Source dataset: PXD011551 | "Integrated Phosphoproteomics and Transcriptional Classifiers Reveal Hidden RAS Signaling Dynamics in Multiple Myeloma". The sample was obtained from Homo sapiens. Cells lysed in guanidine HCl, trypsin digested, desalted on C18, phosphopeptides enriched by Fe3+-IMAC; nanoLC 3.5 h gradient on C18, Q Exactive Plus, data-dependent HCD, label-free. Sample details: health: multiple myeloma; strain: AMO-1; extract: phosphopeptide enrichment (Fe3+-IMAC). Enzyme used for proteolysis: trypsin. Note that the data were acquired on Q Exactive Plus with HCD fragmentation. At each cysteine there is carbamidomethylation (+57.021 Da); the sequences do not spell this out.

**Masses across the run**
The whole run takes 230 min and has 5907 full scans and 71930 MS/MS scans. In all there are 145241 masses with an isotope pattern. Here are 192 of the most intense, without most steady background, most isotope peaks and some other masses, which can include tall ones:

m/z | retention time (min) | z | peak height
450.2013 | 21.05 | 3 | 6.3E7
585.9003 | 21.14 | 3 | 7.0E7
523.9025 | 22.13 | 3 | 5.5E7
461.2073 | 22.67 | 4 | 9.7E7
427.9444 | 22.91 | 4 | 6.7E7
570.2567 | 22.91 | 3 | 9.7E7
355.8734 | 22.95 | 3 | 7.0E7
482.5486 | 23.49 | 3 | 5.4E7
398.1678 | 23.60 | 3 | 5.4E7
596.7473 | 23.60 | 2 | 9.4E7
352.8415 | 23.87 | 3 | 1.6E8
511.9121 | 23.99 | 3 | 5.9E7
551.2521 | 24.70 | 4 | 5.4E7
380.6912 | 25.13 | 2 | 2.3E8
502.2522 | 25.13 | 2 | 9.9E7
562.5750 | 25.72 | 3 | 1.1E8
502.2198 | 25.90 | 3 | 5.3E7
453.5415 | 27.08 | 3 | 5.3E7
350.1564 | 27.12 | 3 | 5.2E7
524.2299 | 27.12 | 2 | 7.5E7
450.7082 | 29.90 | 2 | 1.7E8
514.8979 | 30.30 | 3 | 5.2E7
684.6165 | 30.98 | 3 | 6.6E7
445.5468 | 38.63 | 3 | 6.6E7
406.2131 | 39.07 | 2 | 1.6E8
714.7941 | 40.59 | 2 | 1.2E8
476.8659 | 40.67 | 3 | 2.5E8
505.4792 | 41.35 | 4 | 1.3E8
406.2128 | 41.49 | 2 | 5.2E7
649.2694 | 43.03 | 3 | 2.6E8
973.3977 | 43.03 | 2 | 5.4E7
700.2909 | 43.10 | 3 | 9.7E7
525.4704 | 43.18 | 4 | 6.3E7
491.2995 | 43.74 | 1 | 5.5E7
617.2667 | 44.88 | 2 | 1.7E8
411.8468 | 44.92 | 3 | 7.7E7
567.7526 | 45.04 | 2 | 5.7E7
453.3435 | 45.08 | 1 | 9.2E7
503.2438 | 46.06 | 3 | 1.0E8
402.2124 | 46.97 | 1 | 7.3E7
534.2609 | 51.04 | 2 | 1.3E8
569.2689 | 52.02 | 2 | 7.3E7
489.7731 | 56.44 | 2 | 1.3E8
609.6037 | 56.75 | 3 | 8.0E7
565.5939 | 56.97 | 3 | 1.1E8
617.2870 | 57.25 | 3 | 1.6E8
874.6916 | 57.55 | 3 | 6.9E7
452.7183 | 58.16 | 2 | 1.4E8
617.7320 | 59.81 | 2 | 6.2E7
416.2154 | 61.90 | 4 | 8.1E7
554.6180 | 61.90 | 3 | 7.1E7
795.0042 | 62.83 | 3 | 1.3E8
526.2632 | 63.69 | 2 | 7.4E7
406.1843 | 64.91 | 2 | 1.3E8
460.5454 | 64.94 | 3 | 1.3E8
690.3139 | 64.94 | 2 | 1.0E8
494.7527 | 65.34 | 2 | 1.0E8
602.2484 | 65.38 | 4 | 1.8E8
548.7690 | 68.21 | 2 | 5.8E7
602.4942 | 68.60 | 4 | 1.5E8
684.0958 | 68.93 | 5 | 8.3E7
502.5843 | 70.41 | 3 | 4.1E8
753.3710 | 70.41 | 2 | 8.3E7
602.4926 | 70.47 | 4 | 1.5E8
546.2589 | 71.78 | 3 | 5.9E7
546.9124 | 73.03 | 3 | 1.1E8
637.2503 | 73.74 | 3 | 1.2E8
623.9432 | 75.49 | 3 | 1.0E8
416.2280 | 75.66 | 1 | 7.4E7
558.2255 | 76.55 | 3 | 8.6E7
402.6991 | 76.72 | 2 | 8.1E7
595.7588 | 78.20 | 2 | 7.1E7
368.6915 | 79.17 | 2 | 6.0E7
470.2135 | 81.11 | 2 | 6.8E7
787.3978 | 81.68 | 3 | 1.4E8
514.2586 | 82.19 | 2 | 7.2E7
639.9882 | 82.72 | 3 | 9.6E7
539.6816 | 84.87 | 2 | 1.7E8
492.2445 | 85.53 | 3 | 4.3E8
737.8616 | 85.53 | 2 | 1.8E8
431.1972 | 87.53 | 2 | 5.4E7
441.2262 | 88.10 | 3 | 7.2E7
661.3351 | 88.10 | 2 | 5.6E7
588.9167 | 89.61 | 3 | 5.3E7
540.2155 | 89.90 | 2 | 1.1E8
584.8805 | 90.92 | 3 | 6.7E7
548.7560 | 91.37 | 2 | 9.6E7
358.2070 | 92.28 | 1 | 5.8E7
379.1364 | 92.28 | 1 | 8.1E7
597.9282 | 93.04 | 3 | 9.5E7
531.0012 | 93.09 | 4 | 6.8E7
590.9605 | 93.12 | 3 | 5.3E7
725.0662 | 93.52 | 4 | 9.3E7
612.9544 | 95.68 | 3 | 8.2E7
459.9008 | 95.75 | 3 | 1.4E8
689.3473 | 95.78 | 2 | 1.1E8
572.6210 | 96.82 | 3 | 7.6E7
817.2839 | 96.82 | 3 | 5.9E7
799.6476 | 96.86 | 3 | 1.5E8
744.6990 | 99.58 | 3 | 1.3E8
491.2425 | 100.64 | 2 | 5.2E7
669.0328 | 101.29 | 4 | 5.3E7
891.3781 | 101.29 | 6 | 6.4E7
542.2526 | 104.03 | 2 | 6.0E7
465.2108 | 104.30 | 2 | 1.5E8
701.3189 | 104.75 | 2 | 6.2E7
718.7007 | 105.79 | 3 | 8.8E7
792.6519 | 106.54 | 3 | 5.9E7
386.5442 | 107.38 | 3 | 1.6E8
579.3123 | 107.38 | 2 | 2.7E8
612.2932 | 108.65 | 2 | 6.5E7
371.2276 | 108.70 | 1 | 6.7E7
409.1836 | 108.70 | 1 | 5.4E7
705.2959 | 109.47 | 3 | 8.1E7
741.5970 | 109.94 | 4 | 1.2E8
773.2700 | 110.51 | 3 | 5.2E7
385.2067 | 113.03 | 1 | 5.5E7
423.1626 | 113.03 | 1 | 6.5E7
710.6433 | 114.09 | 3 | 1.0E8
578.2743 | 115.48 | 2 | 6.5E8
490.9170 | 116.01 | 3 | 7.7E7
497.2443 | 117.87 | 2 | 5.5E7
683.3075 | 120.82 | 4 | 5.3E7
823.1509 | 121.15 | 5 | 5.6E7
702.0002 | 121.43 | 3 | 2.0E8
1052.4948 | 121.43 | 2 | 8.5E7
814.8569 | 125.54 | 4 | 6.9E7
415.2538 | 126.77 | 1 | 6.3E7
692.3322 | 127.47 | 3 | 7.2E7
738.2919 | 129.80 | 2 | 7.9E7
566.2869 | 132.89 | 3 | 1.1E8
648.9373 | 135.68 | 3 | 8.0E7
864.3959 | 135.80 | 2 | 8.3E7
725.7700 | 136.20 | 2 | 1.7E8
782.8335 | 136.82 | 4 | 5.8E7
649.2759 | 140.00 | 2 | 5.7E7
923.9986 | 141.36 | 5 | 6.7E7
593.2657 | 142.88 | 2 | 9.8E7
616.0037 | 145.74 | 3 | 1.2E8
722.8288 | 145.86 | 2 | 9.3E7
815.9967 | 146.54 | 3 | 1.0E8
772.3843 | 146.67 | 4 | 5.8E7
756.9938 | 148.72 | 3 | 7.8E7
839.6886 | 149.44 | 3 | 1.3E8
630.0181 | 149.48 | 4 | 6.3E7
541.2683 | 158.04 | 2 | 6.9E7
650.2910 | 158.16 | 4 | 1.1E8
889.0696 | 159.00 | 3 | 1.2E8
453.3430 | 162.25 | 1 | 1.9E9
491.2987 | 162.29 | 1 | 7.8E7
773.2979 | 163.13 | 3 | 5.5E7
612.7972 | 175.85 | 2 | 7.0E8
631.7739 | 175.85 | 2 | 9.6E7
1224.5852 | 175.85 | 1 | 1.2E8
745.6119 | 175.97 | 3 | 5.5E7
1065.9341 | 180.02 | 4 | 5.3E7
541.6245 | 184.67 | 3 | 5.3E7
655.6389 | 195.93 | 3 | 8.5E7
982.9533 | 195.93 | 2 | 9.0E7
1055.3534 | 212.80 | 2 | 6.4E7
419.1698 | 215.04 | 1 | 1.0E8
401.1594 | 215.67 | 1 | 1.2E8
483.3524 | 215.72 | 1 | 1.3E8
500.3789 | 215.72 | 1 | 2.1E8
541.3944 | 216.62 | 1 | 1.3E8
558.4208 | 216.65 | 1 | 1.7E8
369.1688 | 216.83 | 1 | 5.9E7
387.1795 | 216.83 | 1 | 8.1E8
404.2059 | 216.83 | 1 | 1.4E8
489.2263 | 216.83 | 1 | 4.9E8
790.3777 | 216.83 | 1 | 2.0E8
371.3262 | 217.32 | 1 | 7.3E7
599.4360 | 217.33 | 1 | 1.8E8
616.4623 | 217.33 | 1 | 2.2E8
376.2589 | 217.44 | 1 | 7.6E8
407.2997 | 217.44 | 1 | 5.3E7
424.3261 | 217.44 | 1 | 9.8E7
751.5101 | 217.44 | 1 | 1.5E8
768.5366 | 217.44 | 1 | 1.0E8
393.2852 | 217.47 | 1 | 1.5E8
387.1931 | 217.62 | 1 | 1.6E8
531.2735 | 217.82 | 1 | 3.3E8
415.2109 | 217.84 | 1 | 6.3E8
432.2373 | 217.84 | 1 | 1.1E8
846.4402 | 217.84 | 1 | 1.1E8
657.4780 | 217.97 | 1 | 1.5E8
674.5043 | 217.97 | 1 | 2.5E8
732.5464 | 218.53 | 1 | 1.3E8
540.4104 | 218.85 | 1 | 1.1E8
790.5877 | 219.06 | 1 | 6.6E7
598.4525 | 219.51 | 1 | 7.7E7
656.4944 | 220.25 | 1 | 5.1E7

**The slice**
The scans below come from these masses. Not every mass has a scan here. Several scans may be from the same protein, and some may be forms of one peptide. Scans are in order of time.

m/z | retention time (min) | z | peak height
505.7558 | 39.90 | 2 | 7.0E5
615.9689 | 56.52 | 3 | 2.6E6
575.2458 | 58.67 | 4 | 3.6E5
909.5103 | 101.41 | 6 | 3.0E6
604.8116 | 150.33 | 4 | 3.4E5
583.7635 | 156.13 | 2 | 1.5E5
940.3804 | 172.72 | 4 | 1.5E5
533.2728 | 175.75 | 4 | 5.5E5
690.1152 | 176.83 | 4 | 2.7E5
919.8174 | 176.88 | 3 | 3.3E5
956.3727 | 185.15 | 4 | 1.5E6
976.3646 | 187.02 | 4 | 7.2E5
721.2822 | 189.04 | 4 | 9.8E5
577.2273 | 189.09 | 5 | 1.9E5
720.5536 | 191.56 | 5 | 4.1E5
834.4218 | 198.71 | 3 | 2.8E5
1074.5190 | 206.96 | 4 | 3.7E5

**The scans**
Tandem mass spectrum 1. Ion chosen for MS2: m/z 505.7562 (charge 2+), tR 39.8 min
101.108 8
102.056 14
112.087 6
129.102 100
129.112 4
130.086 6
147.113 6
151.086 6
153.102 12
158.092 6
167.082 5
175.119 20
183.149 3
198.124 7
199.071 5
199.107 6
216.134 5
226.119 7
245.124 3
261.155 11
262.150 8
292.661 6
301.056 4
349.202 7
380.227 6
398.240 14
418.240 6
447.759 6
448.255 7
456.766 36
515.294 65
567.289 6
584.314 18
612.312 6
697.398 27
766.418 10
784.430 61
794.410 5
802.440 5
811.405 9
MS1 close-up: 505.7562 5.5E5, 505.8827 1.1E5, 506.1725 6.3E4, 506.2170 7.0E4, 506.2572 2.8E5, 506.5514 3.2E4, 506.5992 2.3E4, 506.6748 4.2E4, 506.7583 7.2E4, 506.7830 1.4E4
Putative peptide: KSLS[Phospho]PGVSR
Probability: 99%
Competing matches: nothing close
Peak labels: 101.11 (a1+) | 112.09 (imm(R-NH3)) | 129.11 (imm(R)) | 158.09 (y1-NH3+) | 175.12 (y1+) | 198.12 (b2-H2O+) | 199.11 (b2-NH3+) | 216.13 (b2+) | 245.12 (y2-NH3+) | 262.15 (y2+) | 292.66 (y6-H3PO4++) | 349.20 (y7-H3PO4++) | 398.24 (b4-H3PO4+) | 418.24 (y4+) | 456.77 (p-H3PO4++) | 515.29 (y5+) | 584.31 (y6-H3PO4+) | 697.40 (y7-H3PO4+) | 784.43 (y8-H3PO4+)

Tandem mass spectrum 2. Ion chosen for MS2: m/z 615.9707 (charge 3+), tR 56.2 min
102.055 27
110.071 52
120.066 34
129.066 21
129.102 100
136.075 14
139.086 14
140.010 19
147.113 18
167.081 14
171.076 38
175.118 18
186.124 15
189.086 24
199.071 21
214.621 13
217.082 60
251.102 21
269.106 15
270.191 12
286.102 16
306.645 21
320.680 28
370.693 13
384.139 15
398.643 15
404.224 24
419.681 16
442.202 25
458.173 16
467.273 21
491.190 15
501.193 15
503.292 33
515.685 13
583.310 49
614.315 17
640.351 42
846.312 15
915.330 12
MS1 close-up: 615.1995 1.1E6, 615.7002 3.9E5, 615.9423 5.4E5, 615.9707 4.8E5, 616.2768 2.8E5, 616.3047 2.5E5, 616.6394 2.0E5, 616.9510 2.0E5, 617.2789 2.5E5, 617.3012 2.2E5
Putative peptide: RLS[Phospho]QPESAEKHVTQR
Probability: 80%
Competing matches: RLSQPES[Phospho]AEKHVTQR, 10%
The peaks do not settle the modification site.
Peak labels (best match): 102.06 (imm(E)) | 110.07 (imm(H)) | 175.12 (y1+) | 270.19 (b2+) | 320.68 (y5++) | 404.22 (y3+) | 467.27 (b4-H3PO4+) | 503.29 (y4+) | 583.31 (p-H3PO4+++) | 640.35 (y5+)

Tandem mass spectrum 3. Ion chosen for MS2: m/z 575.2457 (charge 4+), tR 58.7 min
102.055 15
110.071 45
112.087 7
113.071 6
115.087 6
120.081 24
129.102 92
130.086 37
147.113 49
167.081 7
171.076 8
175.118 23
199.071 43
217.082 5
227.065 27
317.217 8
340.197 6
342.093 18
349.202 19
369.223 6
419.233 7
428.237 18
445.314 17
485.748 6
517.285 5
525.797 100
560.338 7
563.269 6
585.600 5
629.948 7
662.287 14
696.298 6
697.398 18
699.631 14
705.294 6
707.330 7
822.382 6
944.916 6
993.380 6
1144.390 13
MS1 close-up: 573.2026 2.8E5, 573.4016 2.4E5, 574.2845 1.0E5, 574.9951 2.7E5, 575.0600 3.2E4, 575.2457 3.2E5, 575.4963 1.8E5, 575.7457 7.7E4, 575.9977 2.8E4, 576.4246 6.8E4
Putative peptide: IS[Phospho]EDETERN[Deamidated]GDDGTHDKGLK via the M+1 peak
Probability: 90%
Competing matches: nothing close
Peak labels: 102.06 (imm(E)) | 110.07 (imm(H)) | 112.09 (imm(R-NH3)) | 129.10 (y1-H2O+) | 130.09 (y1-NH3+) | 147.11 (y1+) | 317.22 (y3+) | 340.20 (y6-H2O++) | 349.20 (y6++) | 419.23 (y8-H2O++) | 428.24 (y8++) | 445.31 (y4+) | 485.75 (y9++) | 560.34 (y5+) | 629.95 (y17+++) | 697.40 (y6+) | 822.38 (y15++)

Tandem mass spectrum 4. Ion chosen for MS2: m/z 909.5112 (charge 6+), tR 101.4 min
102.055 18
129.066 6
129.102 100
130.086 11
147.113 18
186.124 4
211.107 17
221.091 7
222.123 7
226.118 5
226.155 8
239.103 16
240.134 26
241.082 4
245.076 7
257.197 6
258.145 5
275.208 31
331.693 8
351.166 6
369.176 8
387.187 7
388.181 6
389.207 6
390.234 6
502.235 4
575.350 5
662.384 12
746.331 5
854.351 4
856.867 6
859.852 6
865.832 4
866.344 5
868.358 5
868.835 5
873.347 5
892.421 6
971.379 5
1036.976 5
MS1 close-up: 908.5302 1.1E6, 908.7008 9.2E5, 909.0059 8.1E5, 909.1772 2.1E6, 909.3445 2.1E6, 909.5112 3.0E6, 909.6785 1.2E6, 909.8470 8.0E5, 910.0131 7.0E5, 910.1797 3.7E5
Putative peptide: no confident match

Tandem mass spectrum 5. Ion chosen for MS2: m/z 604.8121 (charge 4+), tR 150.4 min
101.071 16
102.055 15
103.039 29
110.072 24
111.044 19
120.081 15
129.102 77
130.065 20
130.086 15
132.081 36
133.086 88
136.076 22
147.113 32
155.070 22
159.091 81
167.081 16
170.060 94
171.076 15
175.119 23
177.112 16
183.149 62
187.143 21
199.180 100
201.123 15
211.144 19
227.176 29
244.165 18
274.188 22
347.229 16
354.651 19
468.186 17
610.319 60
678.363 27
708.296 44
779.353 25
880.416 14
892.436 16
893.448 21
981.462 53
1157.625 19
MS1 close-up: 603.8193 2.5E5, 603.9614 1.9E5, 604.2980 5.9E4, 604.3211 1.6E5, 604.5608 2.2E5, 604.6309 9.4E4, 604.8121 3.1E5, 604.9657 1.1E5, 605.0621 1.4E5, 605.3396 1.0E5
Putative peptide: WGASTATTQKKPSIS[Phospho]ITTESLK via the M+1 peak
Probability: 40%
Competing matches: WGASTATTQKKPS[Phospho]ISITTESLK via the M+1 peak, 15%
The peaks do not settle the modification site.
Peak labels (best match): 101.07 (imm(Q)) | 102.06 (imm(E)) | 129.10 (y1-H2O+) | 130.09 (y1-NH3+) | 147.11 (y1+) | 159.09 (imm(W)) | 347.23 (y3+) | 678.36 (y6+) | 1157.63 (y11-H3PO4+)

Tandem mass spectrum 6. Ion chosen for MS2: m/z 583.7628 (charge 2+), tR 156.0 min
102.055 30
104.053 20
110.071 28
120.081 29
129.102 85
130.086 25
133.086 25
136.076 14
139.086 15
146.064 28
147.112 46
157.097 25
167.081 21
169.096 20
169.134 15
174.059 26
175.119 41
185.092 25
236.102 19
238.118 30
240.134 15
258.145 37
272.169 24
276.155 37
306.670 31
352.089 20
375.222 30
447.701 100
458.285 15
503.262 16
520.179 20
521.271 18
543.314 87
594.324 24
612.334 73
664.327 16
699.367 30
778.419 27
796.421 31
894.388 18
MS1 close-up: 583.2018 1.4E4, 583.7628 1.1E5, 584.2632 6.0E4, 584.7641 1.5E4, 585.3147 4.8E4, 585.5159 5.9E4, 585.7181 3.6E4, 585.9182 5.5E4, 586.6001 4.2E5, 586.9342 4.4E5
Putative peptide: [Acetyl]-MVPSS[Phospho]PAVEK
Probability: 98%
Competing matches: nothing close
Peak labels: 102.06 (imm(E)) | 104.05 (imm(M)) | 129.10 (y1-H2O+) | 130.09 (y1-NH3+) | 146.06 (a1+) | 147.11 (y1+) | 157.10 (int PS-CO) | 167.08 (int PS-H2O) | 169.10 (int PA) | 174.06 (b1+) | 185.09 (int PS) | 258.15 (y2-H2O+) | 276.16 (y2+) | 306.67 (y6-H3PO4++) | 352.09 (int PSS[Phospho]) | 375.22 (y3+) | 447.70 (y8++) | 520.18 (int PSS[Phospho]PA) | 543.31 (y5+) | 612.33 (y6-H3PO4+) | 699.37 (y7-H3PO4+) | 796.42 (y8-H3PO4+) | 894.39 (y8+)

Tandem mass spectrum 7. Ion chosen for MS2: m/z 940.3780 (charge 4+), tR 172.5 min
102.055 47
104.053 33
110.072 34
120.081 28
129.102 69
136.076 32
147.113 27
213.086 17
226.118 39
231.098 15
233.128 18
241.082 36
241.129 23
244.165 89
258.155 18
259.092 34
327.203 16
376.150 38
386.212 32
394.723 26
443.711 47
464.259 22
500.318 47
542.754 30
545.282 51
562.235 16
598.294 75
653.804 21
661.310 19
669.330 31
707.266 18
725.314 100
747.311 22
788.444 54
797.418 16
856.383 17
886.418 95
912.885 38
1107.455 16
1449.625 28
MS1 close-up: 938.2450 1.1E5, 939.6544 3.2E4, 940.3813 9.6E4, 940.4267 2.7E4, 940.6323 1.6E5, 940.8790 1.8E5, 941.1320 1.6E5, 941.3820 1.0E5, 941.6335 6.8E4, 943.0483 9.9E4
Putative peptide: TRQPDAKDGDSYDPYDFS[Phospho]DTEEEMPQVHT[Phospho]PK
Probability: 60%
Competing matches: TRQPDAKDGDSYDPYDFSDT[Phospho]EEEMPQVHT[Phospho]PK, 35%
The peaks do not settle the modification site.
Peak labels (best match): 102.06 (imm(E)) | 104.05 (imm(M)) | 110.07 (imm(H)) | 120.08 (imm(F)) | 129.10 (y1-H2O+) | 136.08 (imm(Y)) | 147.11 (y1+) | 213.09 (int PD) | 226.12 (int QP) | 231.10 (int TE) | 233.13 (b4-H2O++) | 241.08 (int EE-H2O) | 241.13 (b2-NH3+) | 244.17 (y2+) | 258.16 (b2+) | 259.09 (int EE) | 327.20 (y3-H3PO4+) | 376.15 (int YDP) | 386.21 (b3+) | 394.72 (y7-H3PO4++) | 443.71 (y7++) | 464.26 (y4-H3PO4+) | 542.75 (b10++) | 562.24 (y4+) | 598.29 (b5+) | 653.80 (y11-H3PO4++) | 661.31 (y5+) | 669.33 (b6+) | 725.31 (b13++) | 788.44 (y7-H3PO4+) | 797.42 (b7+) | 886.42 (y7+) | 912.89 (b16++) | 1449.63 (b13+)

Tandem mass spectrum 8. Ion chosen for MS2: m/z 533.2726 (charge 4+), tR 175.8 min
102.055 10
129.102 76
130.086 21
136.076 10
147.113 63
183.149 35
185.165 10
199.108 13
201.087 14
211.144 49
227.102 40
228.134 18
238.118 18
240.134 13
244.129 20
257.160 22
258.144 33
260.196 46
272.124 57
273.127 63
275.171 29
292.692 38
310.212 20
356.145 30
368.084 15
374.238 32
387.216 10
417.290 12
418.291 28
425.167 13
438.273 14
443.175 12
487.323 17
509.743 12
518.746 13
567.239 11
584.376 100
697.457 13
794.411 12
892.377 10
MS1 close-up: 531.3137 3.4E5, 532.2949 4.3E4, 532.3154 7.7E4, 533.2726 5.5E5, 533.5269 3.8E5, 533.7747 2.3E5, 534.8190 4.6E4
Putative peptide: AES[Phospho]PAEKVPEESVLPLVQK
Probability: 98%
Competing matches: nothing close
Peak labels: 102.06 (imm(E)) | 129.10 (y1-H2O+) | 130.09 (y1-NH3+) | 147.11 (y1+) | 201.09 (b2+) | 257.16 (y2-H2O+) | 258.14 (y2-NH3+) | 275.17 (y2+) | 292.69 (y5++) | 310.21 (int VLP) | 356.15 (int PEE) | 368.08 (b3+) | 374.24 (y3+) | 438.27 (int PLVQ) | 443.18 (int PEES) | 487.32 (y4+) | 567.24 (b6-H3PO4+) | 584.38 (y5+) | 697.46 (y6+) | 892.38 (b8+)

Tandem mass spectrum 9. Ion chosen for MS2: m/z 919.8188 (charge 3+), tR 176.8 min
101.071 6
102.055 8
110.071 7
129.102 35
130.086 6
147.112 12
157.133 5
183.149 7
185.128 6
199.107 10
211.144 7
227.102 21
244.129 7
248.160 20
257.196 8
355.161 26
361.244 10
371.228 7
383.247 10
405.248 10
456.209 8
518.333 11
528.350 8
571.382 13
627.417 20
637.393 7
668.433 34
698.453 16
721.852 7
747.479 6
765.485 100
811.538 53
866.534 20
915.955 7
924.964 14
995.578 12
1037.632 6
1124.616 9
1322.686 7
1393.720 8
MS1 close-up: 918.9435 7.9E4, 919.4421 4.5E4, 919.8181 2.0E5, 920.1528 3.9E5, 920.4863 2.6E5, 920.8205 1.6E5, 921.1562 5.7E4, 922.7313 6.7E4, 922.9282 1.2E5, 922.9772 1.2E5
Putative peptide: KKASLVALPEQTAS[Phospho]EEETPPPLLTK
Probability: 95%
Competing matches: KKASLVALPEQT[Phospho]ASEEETPPPLLTK, 5%
The peaks do not settle the modification site.
Peak labels (best match): 101.07 (imm(Q)) | 102.06 (imm(E)) | 129.10 (b2++) | 130.09 (y1-NH3+) | 147.11 (y1+) | 157.13 (int AL-CO) | 183.15 (int LP-CO) | 185.13 (int AL) | 199.11 (int TP) | 211.14 (int LP) | 227.10 (int PE) | 248.16 (y2+) | 257.20 (b2+) | 355.16 (int PEQ) | 361.24 (y3+) | 371.23 (int ASLV) | 383.25 (y7++) | 405.25 (int PPPL) | 456.21 (int PEQT) | 518.33 (int PPPLL) | 528.35 (b5+) | 571.38 (y5+) | 627.42 (b6+) | 668.43 (y6+) | 698.45 (b7+) | 747.48 (y7-H2O+) | 765.49 (y7+) | 811.54 (b8+) | 866.53 (y8+) | 924.96 (y17-H3PO4++) | 995.58 (y9+) | 1037.63 (b10+) | 1124.62 (y10+) | 1322.69 (y12-H3PO4+) | 1393.72 (y13-H3PO4+)

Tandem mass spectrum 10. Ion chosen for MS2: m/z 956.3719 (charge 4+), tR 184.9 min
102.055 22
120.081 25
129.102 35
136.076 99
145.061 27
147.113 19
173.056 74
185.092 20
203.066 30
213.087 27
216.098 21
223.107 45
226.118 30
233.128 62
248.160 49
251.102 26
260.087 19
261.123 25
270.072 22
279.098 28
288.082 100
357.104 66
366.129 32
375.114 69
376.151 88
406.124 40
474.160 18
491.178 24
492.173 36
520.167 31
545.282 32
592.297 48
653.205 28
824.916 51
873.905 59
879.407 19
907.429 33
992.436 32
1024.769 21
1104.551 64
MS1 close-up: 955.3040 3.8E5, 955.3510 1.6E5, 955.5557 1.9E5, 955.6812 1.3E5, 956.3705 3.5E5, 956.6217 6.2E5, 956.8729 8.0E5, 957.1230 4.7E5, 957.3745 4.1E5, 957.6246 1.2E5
Putative peptide: DGDSYDPYDFS[Phospho]DTEEEMPQVHT[Phospho]PKTADSQETK
Probability: 45%
Competing matches: DGDSYDPYDFSDT[Phospho]EEEMPQVHT[Phospho]PKTADSQETK, 25%; DGDSYDPY[Phospho]DFSDTEEEMPQVHT[Phospho]PKTADSQETK, 20%
The peaks do not settle the modification site.
Peak labels (best match): 102.06 (imm(E)) | 120.08 (imm(F)) | 129.10 (y1-H2O+) | 136.08 (imm(Y)) | 145.06 (a2+) | 147.11 (y1+) | 173.06 (b2+) | 185.09 (int DP-CO) | 203.07 (int DS) | 213.09 (int DP) | 216.10 (int SQ) | 223.11 (int SY-CO) | 226.12 (int PQ) | 233.13 (int PY-CO) | 248.16 (y2+) | 251.10 (int SY) | 260.09 (a3+) | 261.12 (int PY) | 270.07 (b3-H2O+) | 279.10 (int YD) | 288.08 (b3+) | 357.10 (b4-H2O+) | 366.13 (int DSY) | 375.11 (b4+) | 376.15 (int YDP) | 491.18 (int DPYD) | 520.17 (b5-H2O+) | 592.30 (y5+) | 653.21 (b6+) | 824.92 (y15-H3PO4++) | 873.91 (y15++) | 879.41 (y8+) | 1104.55 (y10+)

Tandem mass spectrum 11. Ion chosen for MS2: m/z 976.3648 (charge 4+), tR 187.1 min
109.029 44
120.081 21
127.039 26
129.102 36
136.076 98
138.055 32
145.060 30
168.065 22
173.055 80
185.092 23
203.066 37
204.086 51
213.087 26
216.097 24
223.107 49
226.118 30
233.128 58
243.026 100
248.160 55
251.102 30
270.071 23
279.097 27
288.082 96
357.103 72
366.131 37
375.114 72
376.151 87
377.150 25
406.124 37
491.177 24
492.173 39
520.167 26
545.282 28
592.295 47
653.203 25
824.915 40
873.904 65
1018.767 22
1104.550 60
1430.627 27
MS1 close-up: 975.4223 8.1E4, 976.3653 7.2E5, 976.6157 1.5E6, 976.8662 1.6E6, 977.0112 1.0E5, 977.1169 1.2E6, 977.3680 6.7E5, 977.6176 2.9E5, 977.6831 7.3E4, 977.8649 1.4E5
Putative peptide: DGDSYDPYDFS[Phospho]DT[Phospho]EEEMPQVHT[Phospho]PKTADSQETK
Probability: 40%
Competing matches: DGDSYDPY[Phospho]DFS[Phospho]DTEEEMPQVHT[Phospho]PKTADSQETK, 30%; DGDSYDPY[Phospho]DFSDT[Phospho]EEEMPQVHT[Phospho]PKTADSQETK, 15%
The peaks do not settle the modification site.
Peak labels (best match): 120.08 (imm(F)) | 129.10 (y1-H2O+) | 136.08 (imm(Y)) | 145.06 (a2+) | 173.06 (b2+) | 185.09 (int DP-CO) | 203.07 (int DS) | 213.09 (int DP) | 216.10 (int SQ) | 223.11 (int SY-CO) | 226.12 (int PQ) | 248.16 (y2+) | 251.10 (int SY) | 270.07 (b3-H2O+) | 279.10 (int YD) | 288.08 (b3+) | 357.10 (b4-H2O+) | 366.13 (int DSY) | 375.11 (b4+) | 376.15 (int YDP) | 491.18 (int DPYD) | 520.17 (b5-H2O+) | 592.30 (y5+) | 653.20 (b6+) | 824.92 (y15-H3PO4++) | 873.90 (y15++) | 1104.55 (y10+)

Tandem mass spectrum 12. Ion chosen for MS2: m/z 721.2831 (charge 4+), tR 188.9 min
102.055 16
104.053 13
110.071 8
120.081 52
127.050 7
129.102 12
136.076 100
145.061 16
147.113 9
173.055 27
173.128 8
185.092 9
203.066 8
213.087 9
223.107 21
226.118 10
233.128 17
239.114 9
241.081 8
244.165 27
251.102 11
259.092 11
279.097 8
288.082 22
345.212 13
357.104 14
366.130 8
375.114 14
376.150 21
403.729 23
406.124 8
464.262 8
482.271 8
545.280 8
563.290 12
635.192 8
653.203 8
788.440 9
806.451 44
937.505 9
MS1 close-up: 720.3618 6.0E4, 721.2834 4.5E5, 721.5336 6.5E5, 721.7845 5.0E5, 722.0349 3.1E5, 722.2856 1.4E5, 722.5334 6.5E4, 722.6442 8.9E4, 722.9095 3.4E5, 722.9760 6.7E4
Putative peptide: DGDSYDPYDFS[Phospho]DTEEEMPQVHTPK
Probability: 50%
Competing matches: DGDSYDPYDFSDT[Phospho]EEEMPQVHTPK, 20%; DGDSYDPY[Phospho]DFSDTEEEMPQVHTPK, 15%
The peaks do not settle the modification site.
Peak labels (best match): 102.06 (imm(E)) | 104.05 (imm(M)) | 110.07 (imm(H)) | 120.08 (imm(F)) | 129.10 (y1-H2O+) | 136.08 (imm(Y)) | 145.06 (a2+) | 147.11 (y1+) | 173.06 (b2+) | 185.09 (int DP-CO) | 203.07 (int DS) | 213.09 (int DP) | 223.11 (int SY-CO) | 226.12 (int PQ) | 233.13 (y4-NH3++) | 239.11 (int HT) | 241.08 (int EE-H2O) | 244.17 (y2+) | 251.10 (int SY) | 259.09 (int EE) | 279.10 (int YD) | 288.08 (b3+) | 345.21 (y3+) | 357.10 (b4-H2O+) | 366.13 (int DSY) | 375.11 (b4+) | 376.15 (int YDP) | 403.73 (y7++) | 464.26 (y4-H2O+) | 482.27 (y4+) | 563.29 (int PQVHT) | 635.19 (b6-H2O+) | 653.20 (b6+) | 788.44 (y7-H2O+) | 806.45 (y7+)

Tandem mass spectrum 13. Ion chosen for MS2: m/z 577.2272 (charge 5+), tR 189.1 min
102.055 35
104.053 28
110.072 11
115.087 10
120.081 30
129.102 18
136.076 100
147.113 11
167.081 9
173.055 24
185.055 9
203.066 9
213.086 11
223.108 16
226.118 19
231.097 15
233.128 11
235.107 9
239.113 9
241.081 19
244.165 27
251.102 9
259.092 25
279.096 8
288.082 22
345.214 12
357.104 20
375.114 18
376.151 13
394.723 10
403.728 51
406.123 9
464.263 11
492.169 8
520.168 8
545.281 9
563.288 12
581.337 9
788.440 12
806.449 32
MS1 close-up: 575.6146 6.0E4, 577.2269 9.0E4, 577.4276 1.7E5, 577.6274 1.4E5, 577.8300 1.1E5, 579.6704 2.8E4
Putative peptide: DGDSYDPYDFS[Phospho]DTEEEMPQVHTPK
Probability: 55%
Competing matches: DGDSYDPYDFSDT[Phospho]EEEMPQVHTPK, 20%; DGDSYDPY[Phospho]DFSDTEEEMPQVHTPK, 10%
The peaks do not settle the modification site.
Peak labels (best match): 102.06 (imm(E)) | 104.05 (imm(M)) | 110.07 (imm(H)) | 120.08 (imm(F)) | 129.10 (y1-H2O+) | 136.08 (imm(Y)) | 147.11 (y1+) | 173.06 (b2+) | 185.06 (int DS-H2O) | 203.07 (int DS) | 213.09 (int DP) | 223.11 (int SY-CO) | 226.12 (int PQ) | 231.10 (int TE) | 233.13 (y4-NH3++) | 239.11 (int HT) | 241.08 (int EE-H2O) | 244.17 (y2+) | 251.10 (int SY) | 259.09 (int EE) | 279.10 (int YD) | 288.08 (b3+) | 345.21 (y3+) | 357.10 (b4-H2O+) | 375.11 (b4+) | 376.15 (int YDP) | 394.72 (y7-H2O++) | 403.73 (y7++) | 464.26 (y4-H2O+) | 520.17 (b5-H2O+) | 581.34 (y5+) | 788.44 (y7-H2O+) | 806.45 (y7+)

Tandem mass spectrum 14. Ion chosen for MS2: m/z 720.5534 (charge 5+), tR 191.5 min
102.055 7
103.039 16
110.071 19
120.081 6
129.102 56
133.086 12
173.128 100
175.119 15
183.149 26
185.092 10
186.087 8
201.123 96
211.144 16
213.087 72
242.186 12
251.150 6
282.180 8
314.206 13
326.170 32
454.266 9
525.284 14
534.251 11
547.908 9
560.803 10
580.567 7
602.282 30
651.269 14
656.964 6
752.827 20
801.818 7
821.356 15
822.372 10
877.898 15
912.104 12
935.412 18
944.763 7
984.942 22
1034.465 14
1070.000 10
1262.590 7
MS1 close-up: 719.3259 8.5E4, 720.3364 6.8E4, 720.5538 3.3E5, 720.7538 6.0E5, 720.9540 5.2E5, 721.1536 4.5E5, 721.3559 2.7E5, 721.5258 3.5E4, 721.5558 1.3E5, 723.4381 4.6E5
Putative peptide: SLIPDIKPLAGQEAVVDLHADDSRIS[Phospho]EDETER
Probability: 60%
Competing matches: SLIPDIKPLAGQEAVVDLHADDS[Phospho]RISEDETER, 30%
The peaks do not settle the modification site.
Peak labels (best match): 102.06 (imm(E)) | 110.07 (imm(H)) | 173.13 (a2+) | 175.12 (y1+) | 183.15 (int IP-CO) | 185.09 (int PD-CO) | 186.09 (int GQ) | 201.12 (b2+) | 211.14 (int IP) | 213.09 (int PD) | 242.19 (int IK) | 251.15 (int LH) | 282.18 (int PLA) | 314.21 (b3+) | 326.17 (int IPD) | 454.27 (int PDIK) | 534.25 (y4+) | 580.57 (y14+++) | 602.28 (y10-H3PO4++) | 651.27 (y10++) | 752.83 (y13-H3PO4++) | 801.82 (y13++) | 821.36 (y14-H3PO4++) | 877.90 (y15-H3PO4++) | 935.41 (y16-H3PO4++) | 944.76 (y25+++) | 984.94 (y17-H3PO4++) | 1070.00 (y19-H3PO4++) | 1262.59 (y23-H3PO4++)

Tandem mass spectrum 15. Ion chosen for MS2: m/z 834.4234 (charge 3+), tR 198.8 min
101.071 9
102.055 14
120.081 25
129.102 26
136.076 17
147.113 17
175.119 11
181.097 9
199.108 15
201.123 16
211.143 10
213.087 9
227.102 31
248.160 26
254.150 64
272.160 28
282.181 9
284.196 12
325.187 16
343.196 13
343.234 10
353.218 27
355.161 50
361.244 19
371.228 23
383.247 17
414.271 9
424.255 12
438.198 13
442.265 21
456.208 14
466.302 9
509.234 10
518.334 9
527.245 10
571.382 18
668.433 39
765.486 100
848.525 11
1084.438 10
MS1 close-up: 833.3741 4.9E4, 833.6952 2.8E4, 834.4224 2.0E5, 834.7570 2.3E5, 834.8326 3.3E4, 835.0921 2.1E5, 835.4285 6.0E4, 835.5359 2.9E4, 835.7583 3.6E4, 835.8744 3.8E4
Against scan 9, the neutral mass is about 256.19 Da lighter. Recurring here: scan 9's y1+, y2+, y3+, y5+, y6+, y7+ and y7++. Moved by the same mass: that scan's b5+ to 272.16 (b3+ here), b6+ to 371.23 (b4+ here), b7+ to 442.27 (b5+ here).
Putative peptide: ASLVALPEQTASEEET[Phospho]PPPLLTK
Probability: 70%
Competing matches: ASLVALPEQTAS[Phospho]EEETPPPLLTK, 10%; ASLVALPEQT[Phospho]ASEEETPPPLLTK, 5%
The peaks do not settle the modification site.
Peak labels (best match): 101.07 (imm(Q)) | 102.06 (imm(E)) | 129.10 (y1-H2O+) | 147.11 (y1+) | 199.11 (int PE-CO) | 201.12 (int SL) | 211.14 (int LP) | 227.10 (int PE) | 248.16 (y2+) | 254.15 (b3-H2O+) | 272.16 (b3+) | 282.18 (int ALP) | 284.20 (int LVA) | 343.23 (y3-H2O+) | 353.22 (b4-H2O+) | 355.16 (int PEQ) | 361.24 (y3+) | 371.23 (b4+) | 383.25 (y7++) | 414.27 (a5+) | 424.26 (b5-H2O+) | 442.27 (b5+) | 456.21 (int PEQT) | 518.33 (int PPPLL) | 527.25 (int PEQTA) | 571.38 (y5+) | 668.43 (y6+) | 765.49 (y7+) | 848.53 (y8-H3PO4+)

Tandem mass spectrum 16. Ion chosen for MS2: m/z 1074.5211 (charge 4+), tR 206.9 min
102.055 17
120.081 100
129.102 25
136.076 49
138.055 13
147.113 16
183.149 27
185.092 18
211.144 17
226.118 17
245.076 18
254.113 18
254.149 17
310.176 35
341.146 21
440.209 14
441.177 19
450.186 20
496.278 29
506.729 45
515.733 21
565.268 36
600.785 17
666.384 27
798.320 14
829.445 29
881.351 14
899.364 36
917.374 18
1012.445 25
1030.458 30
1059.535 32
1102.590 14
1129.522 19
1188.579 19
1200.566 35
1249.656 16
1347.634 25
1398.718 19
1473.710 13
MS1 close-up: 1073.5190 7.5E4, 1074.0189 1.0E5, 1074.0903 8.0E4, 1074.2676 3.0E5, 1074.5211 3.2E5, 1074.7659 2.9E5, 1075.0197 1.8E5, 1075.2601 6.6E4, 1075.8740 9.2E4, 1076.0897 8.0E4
Putative peptide: RYS[Phospho]DLTTLVAFPSSSVYPTKDEENNPLETEYGLSVYK via the M+2 peak
Probability: 65%
Competing matches: RY[Phospho]SDLTTLVAFPSSSVYPTKDEENNPLETEYGLSVYK via the M+2 peak, 10%
The peaks do not settle the modification site.
Peak labels (best match): 102.06 (imm(E)) | 120.08 (imm(F)) | 129.10 (y1-H2O+) | 136.08 (imm(Y)) | 147.11 (y1+) | 183.15 (int PL-CO) | 185.09 (int PS) | 211.14 (int PL) | 245.08 (int DE) | 310.18 (y2+) | 450.19 (b7-H2O++) | 496.28 (y4+) | 506.73 (b8-H2O++) | 515.73 (b8++) | 565.27 (b9++) | 600.79 (b10++) | 666.38 (y6+) | 798.32 (b6-H2O+) | 829.45 (y7+) | 899.36 (b7-H2O+) | 917.37 (b7+) | 1012.45 (b8-H2O+) | 1030.46 (b8+) | 1059.54 (y9+) | 1102.59 (b10-H3PO4+) | 1129.52 (b9+) | 1188.58 (y10+) | 1200.57 (b10+) | 1249.66 (b11-H3PO4+) | 1347.63 (b11+) | 1398.72 (y12+) | 1473.71 (y26++)

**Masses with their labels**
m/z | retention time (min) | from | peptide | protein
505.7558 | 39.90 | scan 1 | KSLS[Phospho]PGVSR | ACIN1
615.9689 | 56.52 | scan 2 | RLS[Phospho]QPESAEKHVTQR (site uncertain) | ACIN1
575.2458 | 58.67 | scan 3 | IS[Phospho]EDETERN[Deamidated]GDDGTHDKGLK via the M+1 peak | ACIN1
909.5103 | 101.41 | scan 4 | unknown | -
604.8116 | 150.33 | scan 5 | WGASTATTQKKPSIS[Phospho]ITTESLK via the M+1 peak (only a guess) | ACIN1, if the peptide is right
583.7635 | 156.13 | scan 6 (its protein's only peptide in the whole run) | [Acetyl]-MVPSS[Phospho]PAVEK | SLC19A1 (rests on one peptide)
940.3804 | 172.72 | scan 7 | TRQPDAKDGDSYDPYDFS[Phospho]DTEEEMPQVHT[Phospho]PK (site uncertain) | MCM3
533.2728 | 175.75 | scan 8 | AES[Phospho]PAEKVPEESVLPLVQK | ACIN1
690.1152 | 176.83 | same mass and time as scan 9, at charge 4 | KKASLVALPEQTAS[Phospho]EEETPPPLLTK (site uncertain) | ACIN1
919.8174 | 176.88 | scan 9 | KKASLVALPEQTAS[Phospho]EEETPPPLLTK (site uncertain) | ACIN1
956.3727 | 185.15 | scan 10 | DGDSYDPYDFS[Phospho]DTEEEMPQVHT[Phospho]PKTADSQETK (site uncertain) | MCM3
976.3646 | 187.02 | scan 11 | DGDSYDPYDFS[Phospho]DT[Phospho]EEEMPQVHT[Phospho]PKTADSQETK (site uncertain) | MCM3
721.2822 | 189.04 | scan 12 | DGDSYDPYDFS[Phospho]DTEEEMPQVHTPK (site uncertain) | MCM3
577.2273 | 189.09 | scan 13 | DGDSYDPYDFS[Phospho]DTEEEMPQVHTPK (site uncertain) | MCM3
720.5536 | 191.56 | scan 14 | SLIPDIKPLAGQEAVVDLHADDSRIS[Phospho]EDETER (site uncertain) | ACIN1
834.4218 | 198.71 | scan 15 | ASLVALPEQTASEEET[Phospho]PPPLLTK (site uncertain) | ACIN1
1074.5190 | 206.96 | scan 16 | RYS[Phospho]DLTTLVAFPSSSVYPTKDEENNPLETEYGLSVYK via the M+2 peak (uncertain) | MCM3, if the peptide is right

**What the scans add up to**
- Scans 1, 2, 3, 8, 9, 14 and 15: 7 peptides of Apoptotic chromatin condensation inducer in the nucleus (ACIN1, Q9UKV3). These scans cover residues 397-421, 488-506, 654-662, 708-722 and 873-916 of its 1341 residues. Scan 5 may belong here too.
- Scans 7, 10, 11, 12 and 13: 3 peptides of DNA replication licensing factor MCM3 (MCM3, P25205). These scans cover residues 694-732 of its 808 residues. Scan 16 may belong here too.